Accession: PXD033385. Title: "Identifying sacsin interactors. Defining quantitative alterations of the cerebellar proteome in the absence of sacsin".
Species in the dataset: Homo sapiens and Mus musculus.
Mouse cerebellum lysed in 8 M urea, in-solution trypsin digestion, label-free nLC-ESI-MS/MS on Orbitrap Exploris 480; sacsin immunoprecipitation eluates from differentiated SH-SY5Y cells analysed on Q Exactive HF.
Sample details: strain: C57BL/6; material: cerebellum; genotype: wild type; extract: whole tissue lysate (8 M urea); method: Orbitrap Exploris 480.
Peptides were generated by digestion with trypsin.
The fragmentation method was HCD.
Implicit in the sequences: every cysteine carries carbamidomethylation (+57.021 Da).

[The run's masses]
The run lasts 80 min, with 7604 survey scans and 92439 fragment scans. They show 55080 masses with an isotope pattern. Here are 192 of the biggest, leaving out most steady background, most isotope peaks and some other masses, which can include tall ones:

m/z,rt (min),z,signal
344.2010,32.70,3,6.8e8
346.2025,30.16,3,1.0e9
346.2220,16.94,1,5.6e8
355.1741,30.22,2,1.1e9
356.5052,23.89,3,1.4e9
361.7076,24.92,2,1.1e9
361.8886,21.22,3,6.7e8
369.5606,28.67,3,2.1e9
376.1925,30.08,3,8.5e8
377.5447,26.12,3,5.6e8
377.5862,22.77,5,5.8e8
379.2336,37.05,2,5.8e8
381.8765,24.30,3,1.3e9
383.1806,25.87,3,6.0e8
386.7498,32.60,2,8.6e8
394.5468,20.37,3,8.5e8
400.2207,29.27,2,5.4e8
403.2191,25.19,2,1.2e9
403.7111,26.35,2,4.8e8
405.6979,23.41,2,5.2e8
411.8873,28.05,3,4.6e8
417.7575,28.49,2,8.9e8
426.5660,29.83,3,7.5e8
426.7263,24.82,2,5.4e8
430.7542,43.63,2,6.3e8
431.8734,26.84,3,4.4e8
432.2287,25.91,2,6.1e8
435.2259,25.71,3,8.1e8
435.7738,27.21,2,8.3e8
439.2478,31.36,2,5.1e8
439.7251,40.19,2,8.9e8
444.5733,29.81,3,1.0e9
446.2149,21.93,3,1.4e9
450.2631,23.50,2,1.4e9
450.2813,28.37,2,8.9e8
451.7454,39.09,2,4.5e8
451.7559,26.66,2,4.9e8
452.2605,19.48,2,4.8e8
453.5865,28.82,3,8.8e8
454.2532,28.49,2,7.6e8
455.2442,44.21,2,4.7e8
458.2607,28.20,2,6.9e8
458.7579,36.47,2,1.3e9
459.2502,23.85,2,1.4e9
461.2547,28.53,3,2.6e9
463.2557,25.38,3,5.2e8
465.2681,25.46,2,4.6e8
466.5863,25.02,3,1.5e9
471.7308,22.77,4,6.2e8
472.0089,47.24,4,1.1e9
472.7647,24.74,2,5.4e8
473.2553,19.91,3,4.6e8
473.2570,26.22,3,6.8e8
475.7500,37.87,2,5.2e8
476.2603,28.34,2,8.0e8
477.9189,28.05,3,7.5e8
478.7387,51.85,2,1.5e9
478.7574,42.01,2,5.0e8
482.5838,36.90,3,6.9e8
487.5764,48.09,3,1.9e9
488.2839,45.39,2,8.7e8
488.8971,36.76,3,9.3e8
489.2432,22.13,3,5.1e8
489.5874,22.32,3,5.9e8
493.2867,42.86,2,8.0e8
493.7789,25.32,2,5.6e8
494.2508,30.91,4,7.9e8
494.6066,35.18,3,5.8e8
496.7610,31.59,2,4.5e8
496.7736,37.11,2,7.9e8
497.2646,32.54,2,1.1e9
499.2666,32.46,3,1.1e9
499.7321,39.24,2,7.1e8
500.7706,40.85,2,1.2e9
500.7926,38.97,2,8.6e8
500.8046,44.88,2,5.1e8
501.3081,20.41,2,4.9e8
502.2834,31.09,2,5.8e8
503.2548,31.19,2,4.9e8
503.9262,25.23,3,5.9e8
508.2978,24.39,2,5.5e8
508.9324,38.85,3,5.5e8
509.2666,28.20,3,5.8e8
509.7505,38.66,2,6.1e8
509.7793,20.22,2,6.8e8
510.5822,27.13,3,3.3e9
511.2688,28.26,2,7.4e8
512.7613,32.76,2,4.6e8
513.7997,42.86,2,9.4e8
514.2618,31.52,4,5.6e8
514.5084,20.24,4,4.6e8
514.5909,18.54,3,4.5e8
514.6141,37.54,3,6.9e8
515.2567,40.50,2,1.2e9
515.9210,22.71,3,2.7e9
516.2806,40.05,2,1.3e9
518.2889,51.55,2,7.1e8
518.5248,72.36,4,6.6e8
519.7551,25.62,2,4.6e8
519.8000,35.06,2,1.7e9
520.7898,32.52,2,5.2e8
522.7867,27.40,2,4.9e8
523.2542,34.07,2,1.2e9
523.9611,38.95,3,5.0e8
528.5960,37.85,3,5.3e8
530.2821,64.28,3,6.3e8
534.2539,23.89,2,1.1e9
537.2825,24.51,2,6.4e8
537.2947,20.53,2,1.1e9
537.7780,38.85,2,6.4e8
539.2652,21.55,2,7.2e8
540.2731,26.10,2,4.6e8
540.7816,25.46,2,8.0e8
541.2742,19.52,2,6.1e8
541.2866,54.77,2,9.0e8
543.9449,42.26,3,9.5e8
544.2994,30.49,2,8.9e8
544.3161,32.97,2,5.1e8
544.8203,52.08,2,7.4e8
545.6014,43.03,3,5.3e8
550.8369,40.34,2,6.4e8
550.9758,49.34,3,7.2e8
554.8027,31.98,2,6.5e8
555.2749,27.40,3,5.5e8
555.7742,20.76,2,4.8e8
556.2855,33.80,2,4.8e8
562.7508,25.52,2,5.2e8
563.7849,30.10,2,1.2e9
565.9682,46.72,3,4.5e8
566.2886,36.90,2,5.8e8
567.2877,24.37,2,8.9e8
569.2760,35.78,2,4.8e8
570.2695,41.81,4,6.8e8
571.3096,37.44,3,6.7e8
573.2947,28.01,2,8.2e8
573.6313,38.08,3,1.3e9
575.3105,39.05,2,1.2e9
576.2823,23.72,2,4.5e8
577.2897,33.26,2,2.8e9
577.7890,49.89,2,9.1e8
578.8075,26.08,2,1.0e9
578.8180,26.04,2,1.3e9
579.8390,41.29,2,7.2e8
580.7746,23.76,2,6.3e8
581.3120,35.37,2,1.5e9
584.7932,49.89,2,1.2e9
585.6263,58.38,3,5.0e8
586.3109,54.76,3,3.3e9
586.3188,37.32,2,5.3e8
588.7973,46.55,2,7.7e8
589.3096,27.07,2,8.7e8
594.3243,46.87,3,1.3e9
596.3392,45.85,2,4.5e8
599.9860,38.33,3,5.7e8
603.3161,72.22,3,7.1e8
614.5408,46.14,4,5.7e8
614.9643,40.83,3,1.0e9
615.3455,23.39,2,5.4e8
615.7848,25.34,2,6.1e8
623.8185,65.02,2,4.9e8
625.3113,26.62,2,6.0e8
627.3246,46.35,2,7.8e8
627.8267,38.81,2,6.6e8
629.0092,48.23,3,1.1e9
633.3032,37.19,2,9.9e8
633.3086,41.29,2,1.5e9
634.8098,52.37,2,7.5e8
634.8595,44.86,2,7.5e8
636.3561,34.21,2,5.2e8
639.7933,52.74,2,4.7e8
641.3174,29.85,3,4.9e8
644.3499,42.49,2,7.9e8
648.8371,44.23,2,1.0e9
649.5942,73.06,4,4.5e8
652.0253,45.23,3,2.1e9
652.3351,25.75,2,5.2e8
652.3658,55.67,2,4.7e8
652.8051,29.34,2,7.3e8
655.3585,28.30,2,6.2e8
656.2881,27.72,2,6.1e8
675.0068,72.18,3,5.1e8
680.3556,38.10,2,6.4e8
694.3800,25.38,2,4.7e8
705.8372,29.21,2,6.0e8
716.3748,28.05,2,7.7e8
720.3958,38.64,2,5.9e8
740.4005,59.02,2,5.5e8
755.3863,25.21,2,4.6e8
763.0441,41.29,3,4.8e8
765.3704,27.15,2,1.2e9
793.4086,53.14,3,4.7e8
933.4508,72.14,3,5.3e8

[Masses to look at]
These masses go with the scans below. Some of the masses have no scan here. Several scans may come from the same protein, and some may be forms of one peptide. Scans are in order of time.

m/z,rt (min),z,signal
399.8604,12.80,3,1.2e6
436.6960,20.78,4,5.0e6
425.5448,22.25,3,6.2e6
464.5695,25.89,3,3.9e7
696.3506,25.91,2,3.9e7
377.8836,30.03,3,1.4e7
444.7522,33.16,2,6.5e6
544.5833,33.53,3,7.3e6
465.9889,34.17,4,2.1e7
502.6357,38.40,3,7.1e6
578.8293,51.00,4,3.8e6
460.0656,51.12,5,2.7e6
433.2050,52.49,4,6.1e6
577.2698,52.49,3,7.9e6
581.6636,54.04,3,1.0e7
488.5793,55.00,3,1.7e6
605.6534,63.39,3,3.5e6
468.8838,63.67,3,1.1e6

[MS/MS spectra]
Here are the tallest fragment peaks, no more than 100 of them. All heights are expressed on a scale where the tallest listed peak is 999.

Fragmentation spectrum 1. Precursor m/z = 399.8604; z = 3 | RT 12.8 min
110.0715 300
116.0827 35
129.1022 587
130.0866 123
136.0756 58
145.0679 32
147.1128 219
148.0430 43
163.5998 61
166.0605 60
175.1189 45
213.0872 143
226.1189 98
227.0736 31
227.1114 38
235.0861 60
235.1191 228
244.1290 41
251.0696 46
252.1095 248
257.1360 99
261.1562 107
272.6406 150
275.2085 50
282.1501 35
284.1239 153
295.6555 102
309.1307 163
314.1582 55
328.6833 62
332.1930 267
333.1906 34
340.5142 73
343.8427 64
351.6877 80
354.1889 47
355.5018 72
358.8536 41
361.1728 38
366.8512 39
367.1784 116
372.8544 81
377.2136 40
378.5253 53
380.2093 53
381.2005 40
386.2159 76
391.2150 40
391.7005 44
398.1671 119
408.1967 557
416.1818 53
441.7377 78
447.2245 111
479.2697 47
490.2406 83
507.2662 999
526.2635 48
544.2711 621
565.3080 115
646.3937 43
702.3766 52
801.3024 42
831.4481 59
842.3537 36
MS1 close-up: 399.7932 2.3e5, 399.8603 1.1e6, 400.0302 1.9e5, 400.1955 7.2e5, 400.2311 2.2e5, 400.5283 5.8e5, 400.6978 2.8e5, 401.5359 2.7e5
Assigned peaks:
ion	m/z
y1 +K	147.11
y2 +N	261.16
y3 +A	332.19
y4 +D	447.22
y5 +P	544.27
y5^2	272.64
b2 +NH	252.11
b3 +G	309.13
b4 +V	408.20
b5 +V	507.27
y1-H2O	129.10
y1-NH3	130.09
y2-NH3	244.13
y5-H2O	526.26
b2-NH3	235.09
b5-NH3	490.24
b7-H2O^2	367.18
a5	479.27
prec-CH4SO^3	378.53
PD internal	213.09
PDA internal	284.12
PDAN internal	398.17
Imm-H	110.07
Likeliest peptide: NHGVVM(ox)PDANK (prob. 0.99)

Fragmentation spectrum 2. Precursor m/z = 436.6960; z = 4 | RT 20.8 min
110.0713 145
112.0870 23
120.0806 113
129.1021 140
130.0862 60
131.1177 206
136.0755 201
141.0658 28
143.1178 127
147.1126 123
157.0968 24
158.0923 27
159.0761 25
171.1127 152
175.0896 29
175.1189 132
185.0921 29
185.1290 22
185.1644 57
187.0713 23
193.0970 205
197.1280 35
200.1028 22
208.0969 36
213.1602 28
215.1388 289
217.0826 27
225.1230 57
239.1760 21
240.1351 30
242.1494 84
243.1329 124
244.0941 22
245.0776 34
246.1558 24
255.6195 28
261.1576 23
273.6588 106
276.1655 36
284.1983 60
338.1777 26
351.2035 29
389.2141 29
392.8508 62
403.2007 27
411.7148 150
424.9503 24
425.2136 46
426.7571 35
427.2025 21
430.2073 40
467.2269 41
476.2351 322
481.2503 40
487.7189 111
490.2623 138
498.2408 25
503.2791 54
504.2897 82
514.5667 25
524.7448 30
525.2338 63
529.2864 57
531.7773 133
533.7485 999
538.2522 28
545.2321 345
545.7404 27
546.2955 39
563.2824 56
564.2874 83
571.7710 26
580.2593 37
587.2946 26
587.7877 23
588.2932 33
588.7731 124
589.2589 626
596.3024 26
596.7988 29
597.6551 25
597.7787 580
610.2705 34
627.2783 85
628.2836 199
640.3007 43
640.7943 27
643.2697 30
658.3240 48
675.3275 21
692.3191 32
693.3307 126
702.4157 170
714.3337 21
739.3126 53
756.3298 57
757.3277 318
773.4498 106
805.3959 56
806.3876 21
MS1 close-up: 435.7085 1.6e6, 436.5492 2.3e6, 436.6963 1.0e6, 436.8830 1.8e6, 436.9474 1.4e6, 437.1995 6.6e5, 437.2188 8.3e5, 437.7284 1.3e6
Assigned peaks:
ion	m/z
y1 +K	147.11
y3^2 +HD	200.10
y5 +DE	643.27
y9^2	571.77
y10^2 +H	640.30
y10^3	427.20
y12^3 +DF	514.57
y13^3 +A	538.25
y1-H2O	129.10
y1-NH3	130.09
y4-H2O^2	255.62
a2	175.09
Imm-H	110.07
Imm-F	120.08
Likeliest peptide: MADFHKEELDEHDK (prob. 0.90)
Apparently also in the isolation window: VALVTGANK/2 at m/z 436.76, with b2 171.11, y2 261.16, b3 284.20, y4 389.21, y5 490.26, y7 702.42, y8 773.45

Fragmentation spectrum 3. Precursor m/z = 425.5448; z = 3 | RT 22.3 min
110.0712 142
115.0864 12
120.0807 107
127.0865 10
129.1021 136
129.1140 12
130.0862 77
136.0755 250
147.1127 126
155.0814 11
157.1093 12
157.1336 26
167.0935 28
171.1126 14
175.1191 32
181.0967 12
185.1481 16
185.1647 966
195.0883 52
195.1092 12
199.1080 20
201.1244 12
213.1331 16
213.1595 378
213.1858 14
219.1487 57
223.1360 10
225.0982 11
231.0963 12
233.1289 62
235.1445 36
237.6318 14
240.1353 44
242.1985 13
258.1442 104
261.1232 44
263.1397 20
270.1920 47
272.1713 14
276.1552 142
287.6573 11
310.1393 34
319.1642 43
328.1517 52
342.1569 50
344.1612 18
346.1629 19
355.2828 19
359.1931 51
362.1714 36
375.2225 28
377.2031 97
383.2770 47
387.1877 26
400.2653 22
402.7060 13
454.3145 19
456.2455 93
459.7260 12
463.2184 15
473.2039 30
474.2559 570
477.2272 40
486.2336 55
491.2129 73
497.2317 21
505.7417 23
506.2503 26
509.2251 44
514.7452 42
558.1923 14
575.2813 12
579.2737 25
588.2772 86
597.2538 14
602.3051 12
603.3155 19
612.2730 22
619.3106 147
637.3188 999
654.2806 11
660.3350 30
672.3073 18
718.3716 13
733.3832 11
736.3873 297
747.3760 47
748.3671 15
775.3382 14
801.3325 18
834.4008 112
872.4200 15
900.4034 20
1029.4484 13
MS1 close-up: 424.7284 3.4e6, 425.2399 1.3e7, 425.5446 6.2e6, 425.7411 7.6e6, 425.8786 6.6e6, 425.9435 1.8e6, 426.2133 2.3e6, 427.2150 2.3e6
Assigned peaks:
ion	m/z
y1 +K	147.11
y2 +E	276.16
y3 +V	375.22
y5 +PM	603.32
y6 +G	660.34
y7 +S	747.38
y8 +S	834.40
y9^2 +H	486.23
y10^2 +G	514.75
y11^2 +F	588.28
b7	672.31
b9 +PM	900.40
y1-H2O	129.10
y1-NH3	130.09
y2-H2O	258.14
y9-H2O^2	477.23
y10-H2O^2	505.74
y11-H2O^2	579.27
a2	219.15
Imm-H	110.07
Imm-F	120.08
Likeliest peptide: VFGHSSGPMVEK (prob. 0.99)

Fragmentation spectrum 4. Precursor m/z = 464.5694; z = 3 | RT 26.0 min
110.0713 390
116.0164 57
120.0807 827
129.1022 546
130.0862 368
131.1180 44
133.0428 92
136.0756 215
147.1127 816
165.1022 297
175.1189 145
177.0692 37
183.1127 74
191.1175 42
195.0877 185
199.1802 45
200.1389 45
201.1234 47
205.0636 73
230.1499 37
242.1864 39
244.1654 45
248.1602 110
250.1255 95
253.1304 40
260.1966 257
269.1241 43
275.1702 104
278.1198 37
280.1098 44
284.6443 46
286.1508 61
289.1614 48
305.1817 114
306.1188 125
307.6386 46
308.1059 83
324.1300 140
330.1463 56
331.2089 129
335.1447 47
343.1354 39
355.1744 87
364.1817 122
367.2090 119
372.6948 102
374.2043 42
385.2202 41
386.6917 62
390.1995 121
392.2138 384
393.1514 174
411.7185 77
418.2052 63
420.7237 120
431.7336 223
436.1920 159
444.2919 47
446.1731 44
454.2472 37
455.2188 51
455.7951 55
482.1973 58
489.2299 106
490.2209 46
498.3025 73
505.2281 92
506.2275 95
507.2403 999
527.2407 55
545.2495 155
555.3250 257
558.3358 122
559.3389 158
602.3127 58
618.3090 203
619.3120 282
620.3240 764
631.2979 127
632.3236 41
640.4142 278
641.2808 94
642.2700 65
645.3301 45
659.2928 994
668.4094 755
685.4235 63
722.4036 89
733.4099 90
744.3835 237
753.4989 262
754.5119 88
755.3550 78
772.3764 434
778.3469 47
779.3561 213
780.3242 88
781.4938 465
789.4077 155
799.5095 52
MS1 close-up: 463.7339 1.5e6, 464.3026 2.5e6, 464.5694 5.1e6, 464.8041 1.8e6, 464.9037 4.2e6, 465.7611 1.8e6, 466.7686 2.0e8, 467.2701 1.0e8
Assigned peaks:
ion	m/z
y1 +K	147.11
y2 +T	248.16
y3 +G	305.18
y4 +S	392.21
y5 +D	507.24
y6 +I	620.32
y7 +L	733.41
y7^2	367.21
b2 +ER	286.15
b3 +V	385.22
b4 +C	545.25
b5 +N	659.29
b5^2	330.15
b6 +L	772.38
b6^2	386.69
y1-H2O	129.10
y1-NH3	130.09
y2-H2O	230.15
y4-H2O	374.20
y5-H2O	489.23
y6-H2O	602.31
b2-NH3	269.12
b4-H2O	527.24
b5-H2O	641.28
b5-NH3	642.27
b6-NH3	755.36
a5	631.30
a6	744.38
Imm-C(cam)	133.04
Likeliest peptide: ERVCNLIDSGTK (prob. 0.99)
Apparently also in the isolation window: RIVEGILK/2 at m/z 464.30, with y2 260.20, b4 498.30, b5 555.33, b6 668.41, b7 781.49

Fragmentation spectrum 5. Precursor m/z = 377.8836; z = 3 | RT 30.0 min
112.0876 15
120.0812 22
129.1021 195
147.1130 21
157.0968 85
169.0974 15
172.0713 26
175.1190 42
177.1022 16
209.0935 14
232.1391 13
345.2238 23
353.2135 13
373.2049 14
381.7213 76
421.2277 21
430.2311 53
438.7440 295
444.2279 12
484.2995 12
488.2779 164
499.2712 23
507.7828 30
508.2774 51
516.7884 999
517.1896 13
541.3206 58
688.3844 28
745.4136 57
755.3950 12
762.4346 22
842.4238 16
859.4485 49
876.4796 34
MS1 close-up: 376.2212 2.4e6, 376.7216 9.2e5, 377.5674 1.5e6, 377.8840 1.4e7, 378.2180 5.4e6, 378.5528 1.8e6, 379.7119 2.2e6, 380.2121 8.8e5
Assigned peaks:
ion	m/z
y1 +R	175.12
y2 +G	232.14
y3 +I	345.22
y6^2 +FGR	353.21
y7 +G	762.43
y7^2	381.72
y8 +N	876.48
y8^2	438.74
y9^2 +V	488.28
y10^2 +G	516.79
b2 +VG	157.10
y4-NH3	484.30
y5-NH3	541.32
y6-NH3	688.38
y7-NH3	745.41
y7-NH3^2	373.20
y8-NH3	859.45
y8-NH3^2	430.23
y10-NH3^2	508.28
a2	129.10
NG internal	172.07
Imm-R-NH3	112.09
Imm-F	120.08
Likeliest peptide: VGVNGFGRIGR (prob. 0.99)

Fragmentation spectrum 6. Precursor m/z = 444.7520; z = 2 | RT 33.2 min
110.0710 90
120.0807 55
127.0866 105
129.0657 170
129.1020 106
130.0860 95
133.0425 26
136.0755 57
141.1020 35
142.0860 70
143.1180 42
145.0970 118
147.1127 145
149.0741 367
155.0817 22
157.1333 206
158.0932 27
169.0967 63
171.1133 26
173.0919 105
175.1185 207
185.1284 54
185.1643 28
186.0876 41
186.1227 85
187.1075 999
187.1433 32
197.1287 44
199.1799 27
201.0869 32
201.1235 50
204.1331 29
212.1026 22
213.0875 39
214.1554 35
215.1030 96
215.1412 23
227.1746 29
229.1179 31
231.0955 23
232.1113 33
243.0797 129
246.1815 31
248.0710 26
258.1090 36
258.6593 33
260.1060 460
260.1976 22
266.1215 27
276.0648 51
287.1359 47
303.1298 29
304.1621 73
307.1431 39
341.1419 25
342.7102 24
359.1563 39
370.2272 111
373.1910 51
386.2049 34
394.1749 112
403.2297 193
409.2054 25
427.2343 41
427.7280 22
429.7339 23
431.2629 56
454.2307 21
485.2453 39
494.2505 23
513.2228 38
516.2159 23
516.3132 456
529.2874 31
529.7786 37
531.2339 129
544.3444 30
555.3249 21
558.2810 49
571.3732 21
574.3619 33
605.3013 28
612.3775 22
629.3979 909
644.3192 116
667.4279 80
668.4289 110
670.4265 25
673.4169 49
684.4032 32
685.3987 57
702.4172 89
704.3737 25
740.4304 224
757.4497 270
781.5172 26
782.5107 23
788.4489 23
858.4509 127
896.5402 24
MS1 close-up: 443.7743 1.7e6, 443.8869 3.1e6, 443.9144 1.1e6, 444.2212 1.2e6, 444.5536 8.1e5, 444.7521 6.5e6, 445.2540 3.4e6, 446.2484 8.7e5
Assigned peaks:
ion	m/z
y1 +R	175.12
y2 +E	304.16
y3 +V	403.23
y4 +L	516.31
y4^2	258.66
y5 +I	629.40
y6 +Q	757.45
b2 +MQ	260.11
b3 +I	373.19
y1-NH3	158.09
y2-NH3	287.14
y3-NH3	386.20
y6-NH3	740.43
y6-H2O^2	370.23
b2-NH3	243.08
a2	232.11
Likeliest peptide: MQILVER (prob. 0.99)
Apparently also in the isolation window: DVGAETLLHSCK/3 at m/z 443.89, with y1 147.11, b2 215.10, y2 307.14, y3 394.17, y4 531.23, y5 644.32, y7 858.45

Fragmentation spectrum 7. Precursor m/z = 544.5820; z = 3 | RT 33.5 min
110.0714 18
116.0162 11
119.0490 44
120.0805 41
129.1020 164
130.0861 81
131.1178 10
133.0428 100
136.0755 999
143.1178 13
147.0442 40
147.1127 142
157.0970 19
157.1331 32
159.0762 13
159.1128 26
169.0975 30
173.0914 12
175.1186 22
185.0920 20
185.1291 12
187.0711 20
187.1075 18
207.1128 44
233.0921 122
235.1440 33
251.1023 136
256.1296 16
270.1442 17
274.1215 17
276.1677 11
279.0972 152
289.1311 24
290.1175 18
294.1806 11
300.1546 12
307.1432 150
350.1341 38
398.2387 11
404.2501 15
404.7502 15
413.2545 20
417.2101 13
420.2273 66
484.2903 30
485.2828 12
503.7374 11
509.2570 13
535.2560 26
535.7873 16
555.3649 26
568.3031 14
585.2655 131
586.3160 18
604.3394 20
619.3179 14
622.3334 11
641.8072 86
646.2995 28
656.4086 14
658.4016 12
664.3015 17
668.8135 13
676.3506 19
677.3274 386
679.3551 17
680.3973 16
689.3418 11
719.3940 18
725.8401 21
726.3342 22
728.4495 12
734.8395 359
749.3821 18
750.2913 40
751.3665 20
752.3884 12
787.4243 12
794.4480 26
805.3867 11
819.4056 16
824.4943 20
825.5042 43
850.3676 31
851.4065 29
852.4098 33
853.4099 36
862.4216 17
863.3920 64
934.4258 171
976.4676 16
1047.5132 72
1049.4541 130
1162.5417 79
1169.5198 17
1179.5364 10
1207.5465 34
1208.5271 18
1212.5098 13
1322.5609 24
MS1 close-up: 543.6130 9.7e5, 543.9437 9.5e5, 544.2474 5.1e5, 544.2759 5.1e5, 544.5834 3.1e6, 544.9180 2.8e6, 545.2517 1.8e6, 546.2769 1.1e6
Assigned peaks:
ion	m/z
y1 +K	147.11
y2 +C	307.14
y3 +L	420.23
y4 +D	535.26
y5 +E	664.30
y7 +GE	850.37
y8^2 +R	503.74
y9 +Y	1169.52
y9^2	585.27
y10^2 +I	641.81
y11^2 +A	677.33
y12^2 +D	734.84
b2 +YD	279.10
b3 +A	350.13
b10	1212.51
y1-H2O	129.10
y1-NH3	130.09
y2-H2O	289.13
y2-NH3	290.12
y11-NH3^2	668.81
y12-H2O^2	725.84
a2	251.10
AI-CO internal	157.13
DA-CO internal	159.08
AI internal	185.13
DA internal	187.07
LC internal	274.12
DAI internal	300.15
Imm-C(cam)	133.04
Imm-Y	136.08
Likeliest peptide: YDAIYRGEEDLCK (prob. 0.99)

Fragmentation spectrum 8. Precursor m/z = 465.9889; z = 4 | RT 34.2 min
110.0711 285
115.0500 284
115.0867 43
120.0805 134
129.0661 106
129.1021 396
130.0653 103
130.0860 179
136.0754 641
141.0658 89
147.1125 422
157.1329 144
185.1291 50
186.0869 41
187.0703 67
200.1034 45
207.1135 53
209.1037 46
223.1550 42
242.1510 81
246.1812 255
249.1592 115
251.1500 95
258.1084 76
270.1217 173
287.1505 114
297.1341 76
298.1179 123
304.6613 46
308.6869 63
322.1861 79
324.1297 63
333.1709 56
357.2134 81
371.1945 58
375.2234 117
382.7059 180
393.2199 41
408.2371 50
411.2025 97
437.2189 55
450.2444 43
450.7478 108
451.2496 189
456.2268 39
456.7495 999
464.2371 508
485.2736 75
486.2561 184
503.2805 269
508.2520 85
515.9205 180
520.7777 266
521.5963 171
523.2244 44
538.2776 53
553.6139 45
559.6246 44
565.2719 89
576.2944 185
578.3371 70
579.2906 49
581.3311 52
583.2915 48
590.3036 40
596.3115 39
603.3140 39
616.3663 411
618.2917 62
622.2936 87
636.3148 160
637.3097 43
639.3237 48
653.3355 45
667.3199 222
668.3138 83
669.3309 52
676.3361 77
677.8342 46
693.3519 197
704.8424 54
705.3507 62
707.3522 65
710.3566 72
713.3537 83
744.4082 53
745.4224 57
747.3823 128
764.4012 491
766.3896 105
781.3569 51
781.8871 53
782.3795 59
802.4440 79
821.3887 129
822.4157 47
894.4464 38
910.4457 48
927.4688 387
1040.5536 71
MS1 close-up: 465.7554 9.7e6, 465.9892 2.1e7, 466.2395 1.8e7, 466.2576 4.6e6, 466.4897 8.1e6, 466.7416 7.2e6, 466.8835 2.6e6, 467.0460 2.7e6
Assigned peaks:
ion	m/z
y1 +K	147.11
y4 +RFQ	578.34
y6 +AD	764.40
y6^2	382.71
y7 +Y	927.47
y7^2	464.24
y8 +L	1040.55
y8^2	520.78
y11^2 +DAQ	677.83
y12^2 +A	713.35
y13^2 +H	781.89
y13^3	521.60
b2 +GG	115.05
b3 +A	186.09
b7	622.29
b9 +AQ	821.39
b9^2	411.20
y1-H2O	129.10
y1-NH3	130.09
y5-NH3	676.34
y6-NH3	747.38
y7-NH3	910.45
y9-NH3^2	576.29
y11-NH3^2	669.33
y12-NH3^2	704.84
GA internal	129.07
AL-CO internal	157.13
AL internal	185.13
AD internal	187.07
AQ internal	200.10
HA internal	209.10
LH-CO internal	223.16
QL internal	242.15
LH internal	251.15
ADA internal	258.11
ALH internal	322.19
HAD internal	324.13
Imm-H	110.07
Imm-F	120.08
Imm-Y	136.08
y12-NH3^2+i	705.35
Likeliest peptide: GGALHADAQLYADRFQK (prob. 0.99)
Apparently also in the isolation window: QWLQEVK/2 at m/z 465.76, with y2 246.18, y3 375.22, y4 503.28, y5 616.37, y6 802.44

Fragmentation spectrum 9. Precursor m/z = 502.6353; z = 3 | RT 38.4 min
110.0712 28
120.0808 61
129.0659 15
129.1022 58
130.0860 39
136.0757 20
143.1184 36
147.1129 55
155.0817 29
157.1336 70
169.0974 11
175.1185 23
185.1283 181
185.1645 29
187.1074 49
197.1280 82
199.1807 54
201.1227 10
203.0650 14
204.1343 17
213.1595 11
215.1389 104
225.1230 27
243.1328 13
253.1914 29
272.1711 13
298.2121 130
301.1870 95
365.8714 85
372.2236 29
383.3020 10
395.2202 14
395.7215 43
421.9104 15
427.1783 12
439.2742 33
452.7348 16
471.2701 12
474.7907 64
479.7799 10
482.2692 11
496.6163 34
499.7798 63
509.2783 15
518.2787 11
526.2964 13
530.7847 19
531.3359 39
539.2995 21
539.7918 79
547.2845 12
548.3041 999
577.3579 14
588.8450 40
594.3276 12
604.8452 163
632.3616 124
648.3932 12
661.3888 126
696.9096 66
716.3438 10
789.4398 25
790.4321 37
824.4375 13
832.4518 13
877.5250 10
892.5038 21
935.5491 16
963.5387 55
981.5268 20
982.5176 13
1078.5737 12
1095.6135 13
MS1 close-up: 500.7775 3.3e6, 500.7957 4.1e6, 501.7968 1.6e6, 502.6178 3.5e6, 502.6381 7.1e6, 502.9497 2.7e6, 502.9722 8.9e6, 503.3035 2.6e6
Assigned peaks:
ion	m/z
y1 +R	175.12
y2 +P	272.17
y9^2	471.27
y10^2 +G	499.78
y11 +P	1095.61
y11^2	548.30
y12^2 +I	604.85
y13^2 +I	661.39
y14^2 +A	696.91
b2 +LA	185.13
b3 +I	298.21
y10-NH3	981.53
y11-NH3	1078.57
y11-H2O^2	539.30
y11-NH3^2	539.79
a2	157.13
PG internal	155.08
Likeliest peptide: LAIIPGGGGTQRLPR (prob. 0.99)

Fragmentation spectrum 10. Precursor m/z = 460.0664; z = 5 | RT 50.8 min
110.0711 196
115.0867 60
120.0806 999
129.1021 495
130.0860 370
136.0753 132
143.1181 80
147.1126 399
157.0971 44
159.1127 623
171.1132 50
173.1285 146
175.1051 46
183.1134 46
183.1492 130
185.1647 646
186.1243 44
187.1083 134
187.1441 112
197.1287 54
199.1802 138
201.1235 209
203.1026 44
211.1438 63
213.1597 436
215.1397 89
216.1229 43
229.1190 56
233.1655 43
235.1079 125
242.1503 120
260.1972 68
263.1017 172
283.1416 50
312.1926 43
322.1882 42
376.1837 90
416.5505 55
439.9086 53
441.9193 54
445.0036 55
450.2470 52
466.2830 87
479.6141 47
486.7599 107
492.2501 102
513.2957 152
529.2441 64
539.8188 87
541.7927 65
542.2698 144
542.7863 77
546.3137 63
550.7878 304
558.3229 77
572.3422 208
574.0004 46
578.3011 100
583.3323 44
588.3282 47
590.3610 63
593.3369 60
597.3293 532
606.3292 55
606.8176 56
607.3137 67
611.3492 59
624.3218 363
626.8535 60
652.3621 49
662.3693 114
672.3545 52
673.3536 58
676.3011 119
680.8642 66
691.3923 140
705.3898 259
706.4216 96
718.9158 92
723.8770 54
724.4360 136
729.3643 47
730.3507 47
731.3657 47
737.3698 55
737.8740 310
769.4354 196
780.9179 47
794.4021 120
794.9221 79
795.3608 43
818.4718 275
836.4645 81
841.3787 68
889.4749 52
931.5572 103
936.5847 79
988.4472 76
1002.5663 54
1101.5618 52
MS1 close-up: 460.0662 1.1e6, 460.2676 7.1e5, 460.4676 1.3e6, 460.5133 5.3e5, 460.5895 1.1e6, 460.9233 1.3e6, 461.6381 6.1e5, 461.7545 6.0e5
Assigned peaks:
ion	m/z
y1 +K	147.11
y2 +I	260.20
y5 +PTN	572.34
y8^2 +ERD	486.76
y9^2 +Q	550.79
y10^2 +F	624.32
y10^3	416.55
y11^2 +I	680.86
y14^2 +PIT	836.46
b2 +LV	213.16
b9	936.58
y1-H2O	129.10
y1-NH3	130.09
y9-NH3^2	542.27
y11-NH3^2	672.35
b11-NH3^2	590.36
b13-NH3^2	718.92
a2	185.16
PIT internal	312.19
Imm-F	120.08
Likeliest peptide: LVINGKPITIFQERDPTNIK (prob. 0.90)

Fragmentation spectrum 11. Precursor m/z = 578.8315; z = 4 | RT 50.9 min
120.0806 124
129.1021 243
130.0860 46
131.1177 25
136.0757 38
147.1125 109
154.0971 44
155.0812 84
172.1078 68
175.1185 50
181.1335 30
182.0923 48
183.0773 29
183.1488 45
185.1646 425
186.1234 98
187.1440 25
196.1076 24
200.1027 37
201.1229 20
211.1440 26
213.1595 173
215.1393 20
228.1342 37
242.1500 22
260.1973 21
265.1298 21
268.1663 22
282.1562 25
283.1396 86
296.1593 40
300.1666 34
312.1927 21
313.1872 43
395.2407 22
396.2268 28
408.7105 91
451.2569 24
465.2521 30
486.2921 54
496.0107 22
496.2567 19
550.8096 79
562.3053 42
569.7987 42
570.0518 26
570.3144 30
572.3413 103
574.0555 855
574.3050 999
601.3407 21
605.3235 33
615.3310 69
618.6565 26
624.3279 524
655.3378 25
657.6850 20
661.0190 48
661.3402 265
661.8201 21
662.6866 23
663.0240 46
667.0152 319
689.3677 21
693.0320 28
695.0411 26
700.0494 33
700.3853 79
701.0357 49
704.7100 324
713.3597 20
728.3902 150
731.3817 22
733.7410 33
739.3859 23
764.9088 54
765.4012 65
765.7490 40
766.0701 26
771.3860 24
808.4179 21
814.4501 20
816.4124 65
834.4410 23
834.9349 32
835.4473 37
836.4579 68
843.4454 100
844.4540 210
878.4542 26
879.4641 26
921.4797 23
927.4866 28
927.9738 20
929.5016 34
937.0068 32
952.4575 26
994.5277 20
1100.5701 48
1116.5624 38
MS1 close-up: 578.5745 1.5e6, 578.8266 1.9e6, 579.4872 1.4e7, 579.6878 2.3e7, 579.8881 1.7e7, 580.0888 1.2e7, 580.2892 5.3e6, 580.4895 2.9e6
Relative to scan 10, the neutral mass is about 16.00 Da heavier. Shared peaks include scan 10's b2, y1, y2, y5 and y10^2. Shifted by that mass, divided by the ion's charge: that scan's y14^2 to 844.45.
Assigned peaks:
ion	m/z
y1 +K	147.11
y2 +I	260.20
y5 +PTN	572.34
y9	1100.57
y10^2 +F	624.33
y12^2 +TI	731.38
y14^2 +P(ox)I	844.45
y16^2 +GK	937.01
y17^3 +N	663.02
y19^3 +VI	733.74
b2 +LV	213.16
y1-H2O	129.10
y1-NH3	130.09
y14-H2O^2	835.45
a2	185.16
NGK internal	300.17
Imm-F	120.08
Likeliest peptide: LVINGKP(ox)ITIFQERDPTNIK (prob. 0.65)

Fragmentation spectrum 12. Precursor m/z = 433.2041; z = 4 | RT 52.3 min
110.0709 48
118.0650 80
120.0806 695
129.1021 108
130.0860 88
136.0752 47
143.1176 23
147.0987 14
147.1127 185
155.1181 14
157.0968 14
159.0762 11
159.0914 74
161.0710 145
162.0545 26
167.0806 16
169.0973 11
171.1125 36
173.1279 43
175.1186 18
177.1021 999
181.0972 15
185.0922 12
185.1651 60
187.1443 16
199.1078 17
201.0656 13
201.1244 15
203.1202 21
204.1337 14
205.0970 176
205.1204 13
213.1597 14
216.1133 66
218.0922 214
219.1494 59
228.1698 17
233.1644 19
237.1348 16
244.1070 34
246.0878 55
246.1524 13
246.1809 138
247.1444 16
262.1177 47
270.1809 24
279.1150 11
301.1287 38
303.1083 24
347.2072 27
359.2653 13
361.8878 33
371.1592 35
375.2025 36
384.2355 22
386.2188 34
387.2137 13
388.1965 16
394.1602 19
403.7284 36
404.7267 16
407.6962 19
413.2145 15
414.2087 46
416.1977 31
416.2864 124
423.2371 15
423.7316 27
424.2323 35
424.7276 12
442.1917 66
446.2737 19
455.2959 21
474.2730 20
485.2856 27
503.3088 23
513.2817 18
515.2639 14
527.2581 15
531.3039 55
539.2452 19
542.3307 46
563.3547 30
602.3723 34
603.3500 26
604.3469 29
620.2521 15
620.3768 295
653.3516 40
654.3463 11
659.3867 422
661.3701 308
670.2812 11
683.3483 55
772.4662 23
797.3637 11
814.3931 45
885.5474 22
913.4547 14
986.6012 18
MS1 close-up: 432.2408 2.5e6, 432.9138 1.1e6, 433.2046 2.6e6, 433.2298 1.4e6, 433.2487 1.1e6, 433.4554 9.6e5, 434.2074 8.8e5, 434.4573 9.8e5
Assigned peaks:
ion	m/z
y1 +K	147.11
y3 +HE	413.21
y4 +N	527.26
y6 +GV	683.35
y7 +M	814.39
y7^2	407.70
y8 +V	913.45
b2 +PS	185.09
b4 +AD	371.16
b5 +A	442.19
b6 +P	539.25
b7 +M	670.28
y1-H2O	129.10
y1-NH3	130.09
y7-NH3	797.36
b2-H2O	167.08
a2	157.10
Imm-H	110.07
Imm-F	120.08
Likeliest peptide: PSADAPMFVMGVNHEK (prob. 0.98)

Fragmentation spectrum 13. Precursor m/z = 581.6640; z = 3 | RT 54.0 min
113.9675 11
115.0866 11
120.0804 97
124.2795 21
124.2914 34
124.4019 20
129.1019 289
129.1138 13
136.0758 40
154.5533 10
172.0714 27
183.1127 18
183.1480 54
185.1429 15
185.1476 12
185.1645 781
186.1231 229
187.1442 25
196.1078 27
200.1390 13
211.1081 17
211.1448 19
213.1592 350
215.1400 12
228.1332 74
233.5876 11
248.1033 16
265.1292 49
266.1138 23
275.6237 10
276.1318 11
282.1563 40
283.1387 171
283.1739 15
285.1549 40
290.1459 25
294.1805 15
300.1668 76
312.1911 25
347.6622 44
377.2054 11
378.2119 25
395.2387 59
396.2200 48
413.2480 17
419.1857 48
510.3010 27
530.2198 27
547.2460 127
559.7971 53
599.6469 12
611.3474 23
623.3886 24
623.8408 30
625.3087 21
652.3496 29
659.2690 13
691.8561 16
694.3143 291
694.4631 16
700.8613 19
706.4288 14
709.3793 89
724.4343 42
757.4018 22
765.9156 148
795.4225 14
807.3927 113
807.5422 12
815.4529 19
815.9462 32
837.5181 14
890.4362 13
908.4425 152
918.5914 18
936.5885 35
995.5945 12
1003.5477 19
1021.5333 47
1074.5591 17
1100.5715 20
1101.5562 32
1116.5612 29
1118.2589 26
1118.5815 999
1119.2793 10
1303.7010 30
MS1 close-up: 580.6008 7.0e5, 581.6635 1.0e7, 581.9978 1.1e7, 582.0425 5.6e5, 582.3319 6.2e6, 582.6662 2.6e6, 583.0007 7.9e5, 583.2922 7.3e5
Against scan 10, the neutral mass is about 553.33 Da lighter. Recurring here: that scan's b2 and b9. Shifted by that mass, divided by the ion's charge: that scan's y10^2 to 347.66 (y5^2 here), y14^2 to 559.80 (y9^2 here).
Assigned peaks:
ion	m/z
y2 +RD	290.15
y3 +E	419.19
y4 +Q	547.25
y5 +F	694.31
y5^2	347.66
y6 +I	807.39
y7 +T	908.44
y8 +I	1021.53
y9 +P	1118.58
y9^2	559.80
y10^2 +K	623.84
y11 +G	1303.70
y11^2	652.35
y12^2 +N	709.38
y13^2 +I	765.92
y14^2 +V	815.45
b2 +LV	213.16
b9	936.59
y4-NH3	530.22
y7-H2O	890.44
y9-H2O	1100.57
y9-NH3	1101.56
y12-NH3^2	700.86
y13-NH3^2	757.40
b9-H2O	918.59
a2	185.16
NG internal	172.07
PI-CO internal	183.15
GK internal	186.12
IT-CO internal	187.14
IN-CO internal	200.14
PI internal	211.14
IT internal	215.14
IN internal	228.13
FQ internal	276.13
GKP internal	283.17
ING internal	285.15
PIT-H2O internal	294.18
NGK internal	300.17
PIT internal	312.19
INGK internal	413.25
Imm-F	120.08
Imm-R	129.11
Likeliest peptide: LVINGKPITIFQERD (prob. 0.99)

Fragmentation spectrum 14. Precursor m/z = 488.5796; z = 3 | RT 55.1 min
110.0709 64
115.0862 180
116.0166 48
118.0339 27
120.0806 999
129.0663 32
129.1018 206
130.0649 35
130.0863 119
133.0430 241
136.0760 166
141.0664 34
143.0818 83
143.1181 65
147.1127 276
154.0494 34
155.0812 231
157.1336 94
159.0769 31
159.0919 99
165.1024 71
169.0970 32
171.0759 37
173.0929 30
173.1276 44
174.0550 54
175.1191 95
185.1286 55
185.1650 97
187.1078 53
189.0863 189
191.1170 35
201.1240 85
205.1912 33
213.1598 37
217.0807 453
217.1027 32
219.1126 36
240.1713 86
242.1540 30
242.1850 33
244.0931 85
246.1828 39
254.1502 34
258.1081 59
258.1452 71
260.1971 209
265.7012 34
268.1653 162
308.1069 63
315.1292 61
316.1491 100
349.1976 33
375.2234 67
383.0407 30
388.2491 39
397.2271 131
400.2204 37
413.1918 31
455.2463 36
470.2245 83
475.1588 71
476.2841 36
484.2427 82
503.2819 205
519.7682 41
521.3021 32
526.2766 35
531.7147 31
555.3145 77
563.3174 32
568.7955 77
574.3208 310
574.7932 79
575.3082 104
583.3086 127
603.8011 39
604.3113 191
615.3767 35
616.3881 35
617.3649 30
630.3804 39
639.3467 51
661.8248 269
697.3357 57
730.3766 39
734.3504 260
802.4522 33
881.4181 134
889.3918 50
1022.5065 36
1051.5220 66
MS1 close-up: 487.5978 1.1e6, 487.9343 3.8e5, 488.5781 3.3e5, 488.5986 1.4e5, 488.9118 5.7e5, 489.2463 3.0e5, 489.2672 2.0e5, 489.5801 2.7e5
Assigned peaks:
ion	m/z
y1 +K	147.11
y2 +L	260.20
y3 +D	375.22
y5 +GA	503.28
y6 +A	574.32
y7 +C	734.35
y8 +F	881.42
y10 +GI	1051.52
y11^2 +P	574.79
b2 +SE	217.08
b3 +V	316.15
b5 +PG	470.22
b6 +I	583.31
b7 +F	730.38
y1-H2O	129.10
y1-NH3	130.09
y2-H2O	242.19
a2	189.09
a6	555.31
AG internal	129.07
PG internal	155.08
GAD internal	244.09
VPG internal	254.15
PGI internal	268.17
FC internal	308.11
AGAD internal	315.13
Imm-F	120.08
Imm-C(cam)	133.04
Likeliest peptide: SEVPGIFCAGADLK (prob. 0.99)

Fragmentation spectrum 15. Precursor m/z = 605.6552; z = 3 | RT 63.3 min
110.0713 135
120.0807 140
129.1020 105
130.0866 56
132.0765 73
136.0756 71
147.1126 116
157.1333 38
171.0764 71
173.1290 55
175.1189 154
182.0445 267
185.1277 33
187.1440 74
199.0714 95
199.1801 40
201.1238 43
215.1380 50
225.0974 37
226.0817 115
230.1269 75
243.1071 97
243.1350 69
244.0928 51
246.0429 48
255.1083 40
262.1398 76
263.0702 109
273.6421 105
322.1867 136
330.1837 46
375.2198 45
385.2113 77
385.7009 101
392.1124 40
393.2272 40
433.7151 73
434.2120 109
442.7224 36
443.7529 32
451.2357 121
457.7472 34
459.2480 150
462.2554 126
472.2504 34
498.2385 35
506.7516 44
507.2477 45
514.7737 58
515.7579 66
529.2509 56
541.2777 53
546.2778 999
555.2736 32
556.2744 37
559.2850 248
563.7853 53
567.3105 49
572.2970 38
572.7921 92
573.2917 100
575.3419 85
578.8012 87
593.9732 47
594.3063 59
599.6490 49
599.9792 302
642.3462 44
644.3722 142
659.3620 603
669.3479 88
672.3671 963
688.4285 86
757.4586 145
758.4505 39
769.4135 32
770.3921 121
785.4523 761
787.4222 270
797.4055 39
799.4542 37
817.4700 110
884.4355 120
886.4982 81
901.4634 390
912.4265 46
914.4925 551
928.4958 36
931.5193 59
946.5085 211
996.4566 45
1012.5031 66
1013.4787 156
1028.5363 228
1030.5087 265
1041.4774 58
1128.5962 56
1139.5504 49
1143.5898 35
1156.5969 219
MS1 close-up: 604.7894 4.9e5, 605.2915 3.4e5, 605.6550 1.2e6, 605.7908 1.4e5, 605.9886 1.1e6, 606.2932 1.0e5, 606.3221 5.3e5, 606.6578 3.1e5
Assigned peaks:
ion	m/z
y1 +R	175.12
y2 +F	322.19
y3 +H	459.25
y3^2	230.13
y4 +S	546.28
y4^2	273.64
y5 +I	659.36
y5^2	330.18
y6 +Q	787.42
y7 +N	901.46
y7^2	451.24
y8 +E	1030.51
y8^2	515.76
y9 +L	1143.59
y9^2	572.30
y14^3	567.31
b4	472.25
b5 +S	559.29
b6 +L	672.37
b7 +L	785.45
b7^2	393.23
b8 +E	914.49
b8^2	457.75
b9 +N	1028.54
b9^2	514.77
b10 +Q	1156.60
b10^2	578.80
y4-NH3	529.25
y6-H2O	769.41
y6-NH3	770.39
y6-H2O^2	385.21
y6-NH3^2	385.70
y7-NH3	884.44
y7-NH3^2	442.72
y8-H2O	1012.50
y8-NH3	1013.48
y8-H2O^2	506.75
y8-NH3^2	507.25
y9-NH3^2	563.79
b2-NH3	255.11
b5-H2O	541.28
a6	644.37
a7	757.46
a8	886.50
a10	1128.60
prec-H2O^3	599.65
prec-NH3^3	599.98
LS-CO internal	173.13
LS internal	201.12
LE-CO internal	215.14
SH internal	225.10
EN-H2O internal	226.08
NQ internal	243.11
LE internal	243.14
EN internal	244.09
Imm-H	110.07
Imm-F	120.08
Likeliest peptide: DRLSSLLENQISHFR (prob. 0.99)
Apparently also in the isolation window: DM(ox)EELLSLDK/2 at m/z 604.79, with y1 147.11, y2 262.14, b2 263.07, b3 392.11, y4 462.26, y5 575.34, y6 688.43, y7 817.47, y8 946.51

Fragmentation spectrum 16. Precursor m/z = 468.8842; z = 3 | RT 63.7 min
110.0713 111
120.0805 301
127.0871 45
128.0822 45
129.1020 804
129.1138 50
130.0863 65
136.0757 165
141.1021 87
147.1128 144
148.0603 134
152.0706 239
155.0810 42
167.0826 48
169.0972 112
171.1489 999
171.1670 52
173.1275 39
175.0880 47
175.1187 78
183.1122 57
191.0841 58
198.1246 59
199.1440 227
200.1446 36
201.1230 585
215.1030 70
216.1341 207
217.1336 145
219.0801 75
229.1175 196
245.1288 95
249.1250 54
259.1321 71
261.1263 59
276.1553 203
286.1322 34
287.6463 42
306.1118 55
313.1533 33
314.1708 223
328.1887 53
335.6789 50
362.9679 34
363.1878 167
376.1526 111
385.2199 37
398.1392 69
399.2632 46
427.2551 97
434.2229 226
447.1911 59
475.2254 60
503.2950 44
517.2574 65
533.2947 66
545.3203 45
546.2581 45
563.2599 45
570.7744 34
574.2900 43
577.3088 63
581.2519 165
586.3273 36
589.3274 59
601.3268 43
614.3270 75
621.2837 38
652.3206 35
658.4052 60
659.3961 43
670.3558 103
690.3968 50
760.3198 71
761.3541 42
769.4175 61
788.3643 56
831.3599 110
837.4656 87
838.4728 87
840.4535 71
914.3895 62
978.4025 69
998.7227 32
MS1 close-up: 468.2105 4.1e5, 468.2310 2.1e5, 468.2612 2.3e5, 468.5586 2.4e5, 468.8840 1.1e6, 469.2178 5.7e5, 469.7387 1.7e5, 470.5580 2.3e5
Assigned peaks:
ion	m/z
y1 +E	148.06
y2 +K	276.16
y3 +S	363.19
y4 +A	434.22
y6 +YM(diox)	760.32
y7 +A	831.36
b2 +VV	199.14
b3 +D	314.17
b4 +L	427.26
b5 +M(ox)	574.29
y2-NH3	259.13
y8-CH4SO	914.39
a2	171.15
a4	399.26
VDL internal	328.19
DLM(ox) internal	376.15
AYM(diox) internal	398.14
DLM(ox)A internal	447.19
VDLM(ox) internal	475.23
Imm-Y	136.08
Likeliest peptide: VVDLM(ox)AYM(diox)ASKE (prob. 0.90)

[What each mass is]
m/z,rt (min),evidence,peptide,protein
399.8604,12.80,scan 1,NHGVVM(ox)PDANK,Aldh6a1
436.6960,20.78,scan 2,MADFHKEELDEHDK,Thrap3
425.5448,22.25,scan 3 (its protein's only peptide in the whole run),VFGHSSGPMVEK,Fundc1 (rests on one peptide)
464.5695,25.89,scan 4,ERVCNLIDSGTK,Aldh6a1
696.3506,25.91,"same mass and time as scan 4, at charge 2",ERVCNLIDSGTK,Aldh6a1
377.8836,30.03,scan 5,VGVNGFGRIGR,Gapdh
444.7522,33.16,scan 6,MQILVER,Ubr4
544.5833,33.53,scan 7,YDAIYRGEEDLCK,Cadps2
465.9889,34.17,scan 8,GGALHADAQLYADRFQK,Cadps2
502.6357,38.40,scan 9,LAIIPGGGGTQRLPR,Auh
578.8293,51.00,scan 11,LVINGKP(ox)ITIFQERDPTNIK (uncertain),"Gapdh, if the peptide is right"
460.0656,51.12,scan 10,LVINGKPITIFQERDPTNIK,Gapdh
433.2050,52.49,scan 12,PSADAPMFVMGVNHEK,Gapdh
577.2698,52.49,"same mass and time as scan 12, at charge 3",PSADAPMFVMGVNHEK,Gapdh
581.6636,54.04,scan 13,LVINGKPITIFQERD,Gapdh
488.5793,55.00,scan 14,SEVPGIFCAGADLK,Auh
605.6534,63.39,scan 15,DRLSSLLENQISHFR,Cadps2
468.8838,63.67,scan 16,VVDLM(ox)AYM(diox)ASKE,Gapdh

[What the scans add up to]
- Scans 1 and 4: 2 peptides of Methylmalonate-semialdehyde/malonate-semialdehyde dehydrogenase [acylating], mitochondrial (Aldh6a1, Q9EQ20). These scans cover residues 288-298 and 365-376 of its 535 residues.
- Scans 5, 10, 12, 13 and 16: 5 peptides of Glyceraldehyde-3-phosphate dehydrogenase (Gapdh, P16858). These scans cover residues 4-14, 65-84, 122-137 and 322-333 of its 333 residues. Scan 11 may belong here too.
- Scans 7, 8 and 15: 3 peptides of Calcium-dependent secretion activator 2 (Cadps2, Q8BYR5). These scans cover residues 210-222, 612-628 and 750-764 of its 1297 residues.
- Scans 9 and 14: 2 peptides of Methylglutaconyl-CoA hydratase, mitochondrial (Auh, Q9JLZ3). These scans cover residues 106-119 and 187-201 of its 314 residues.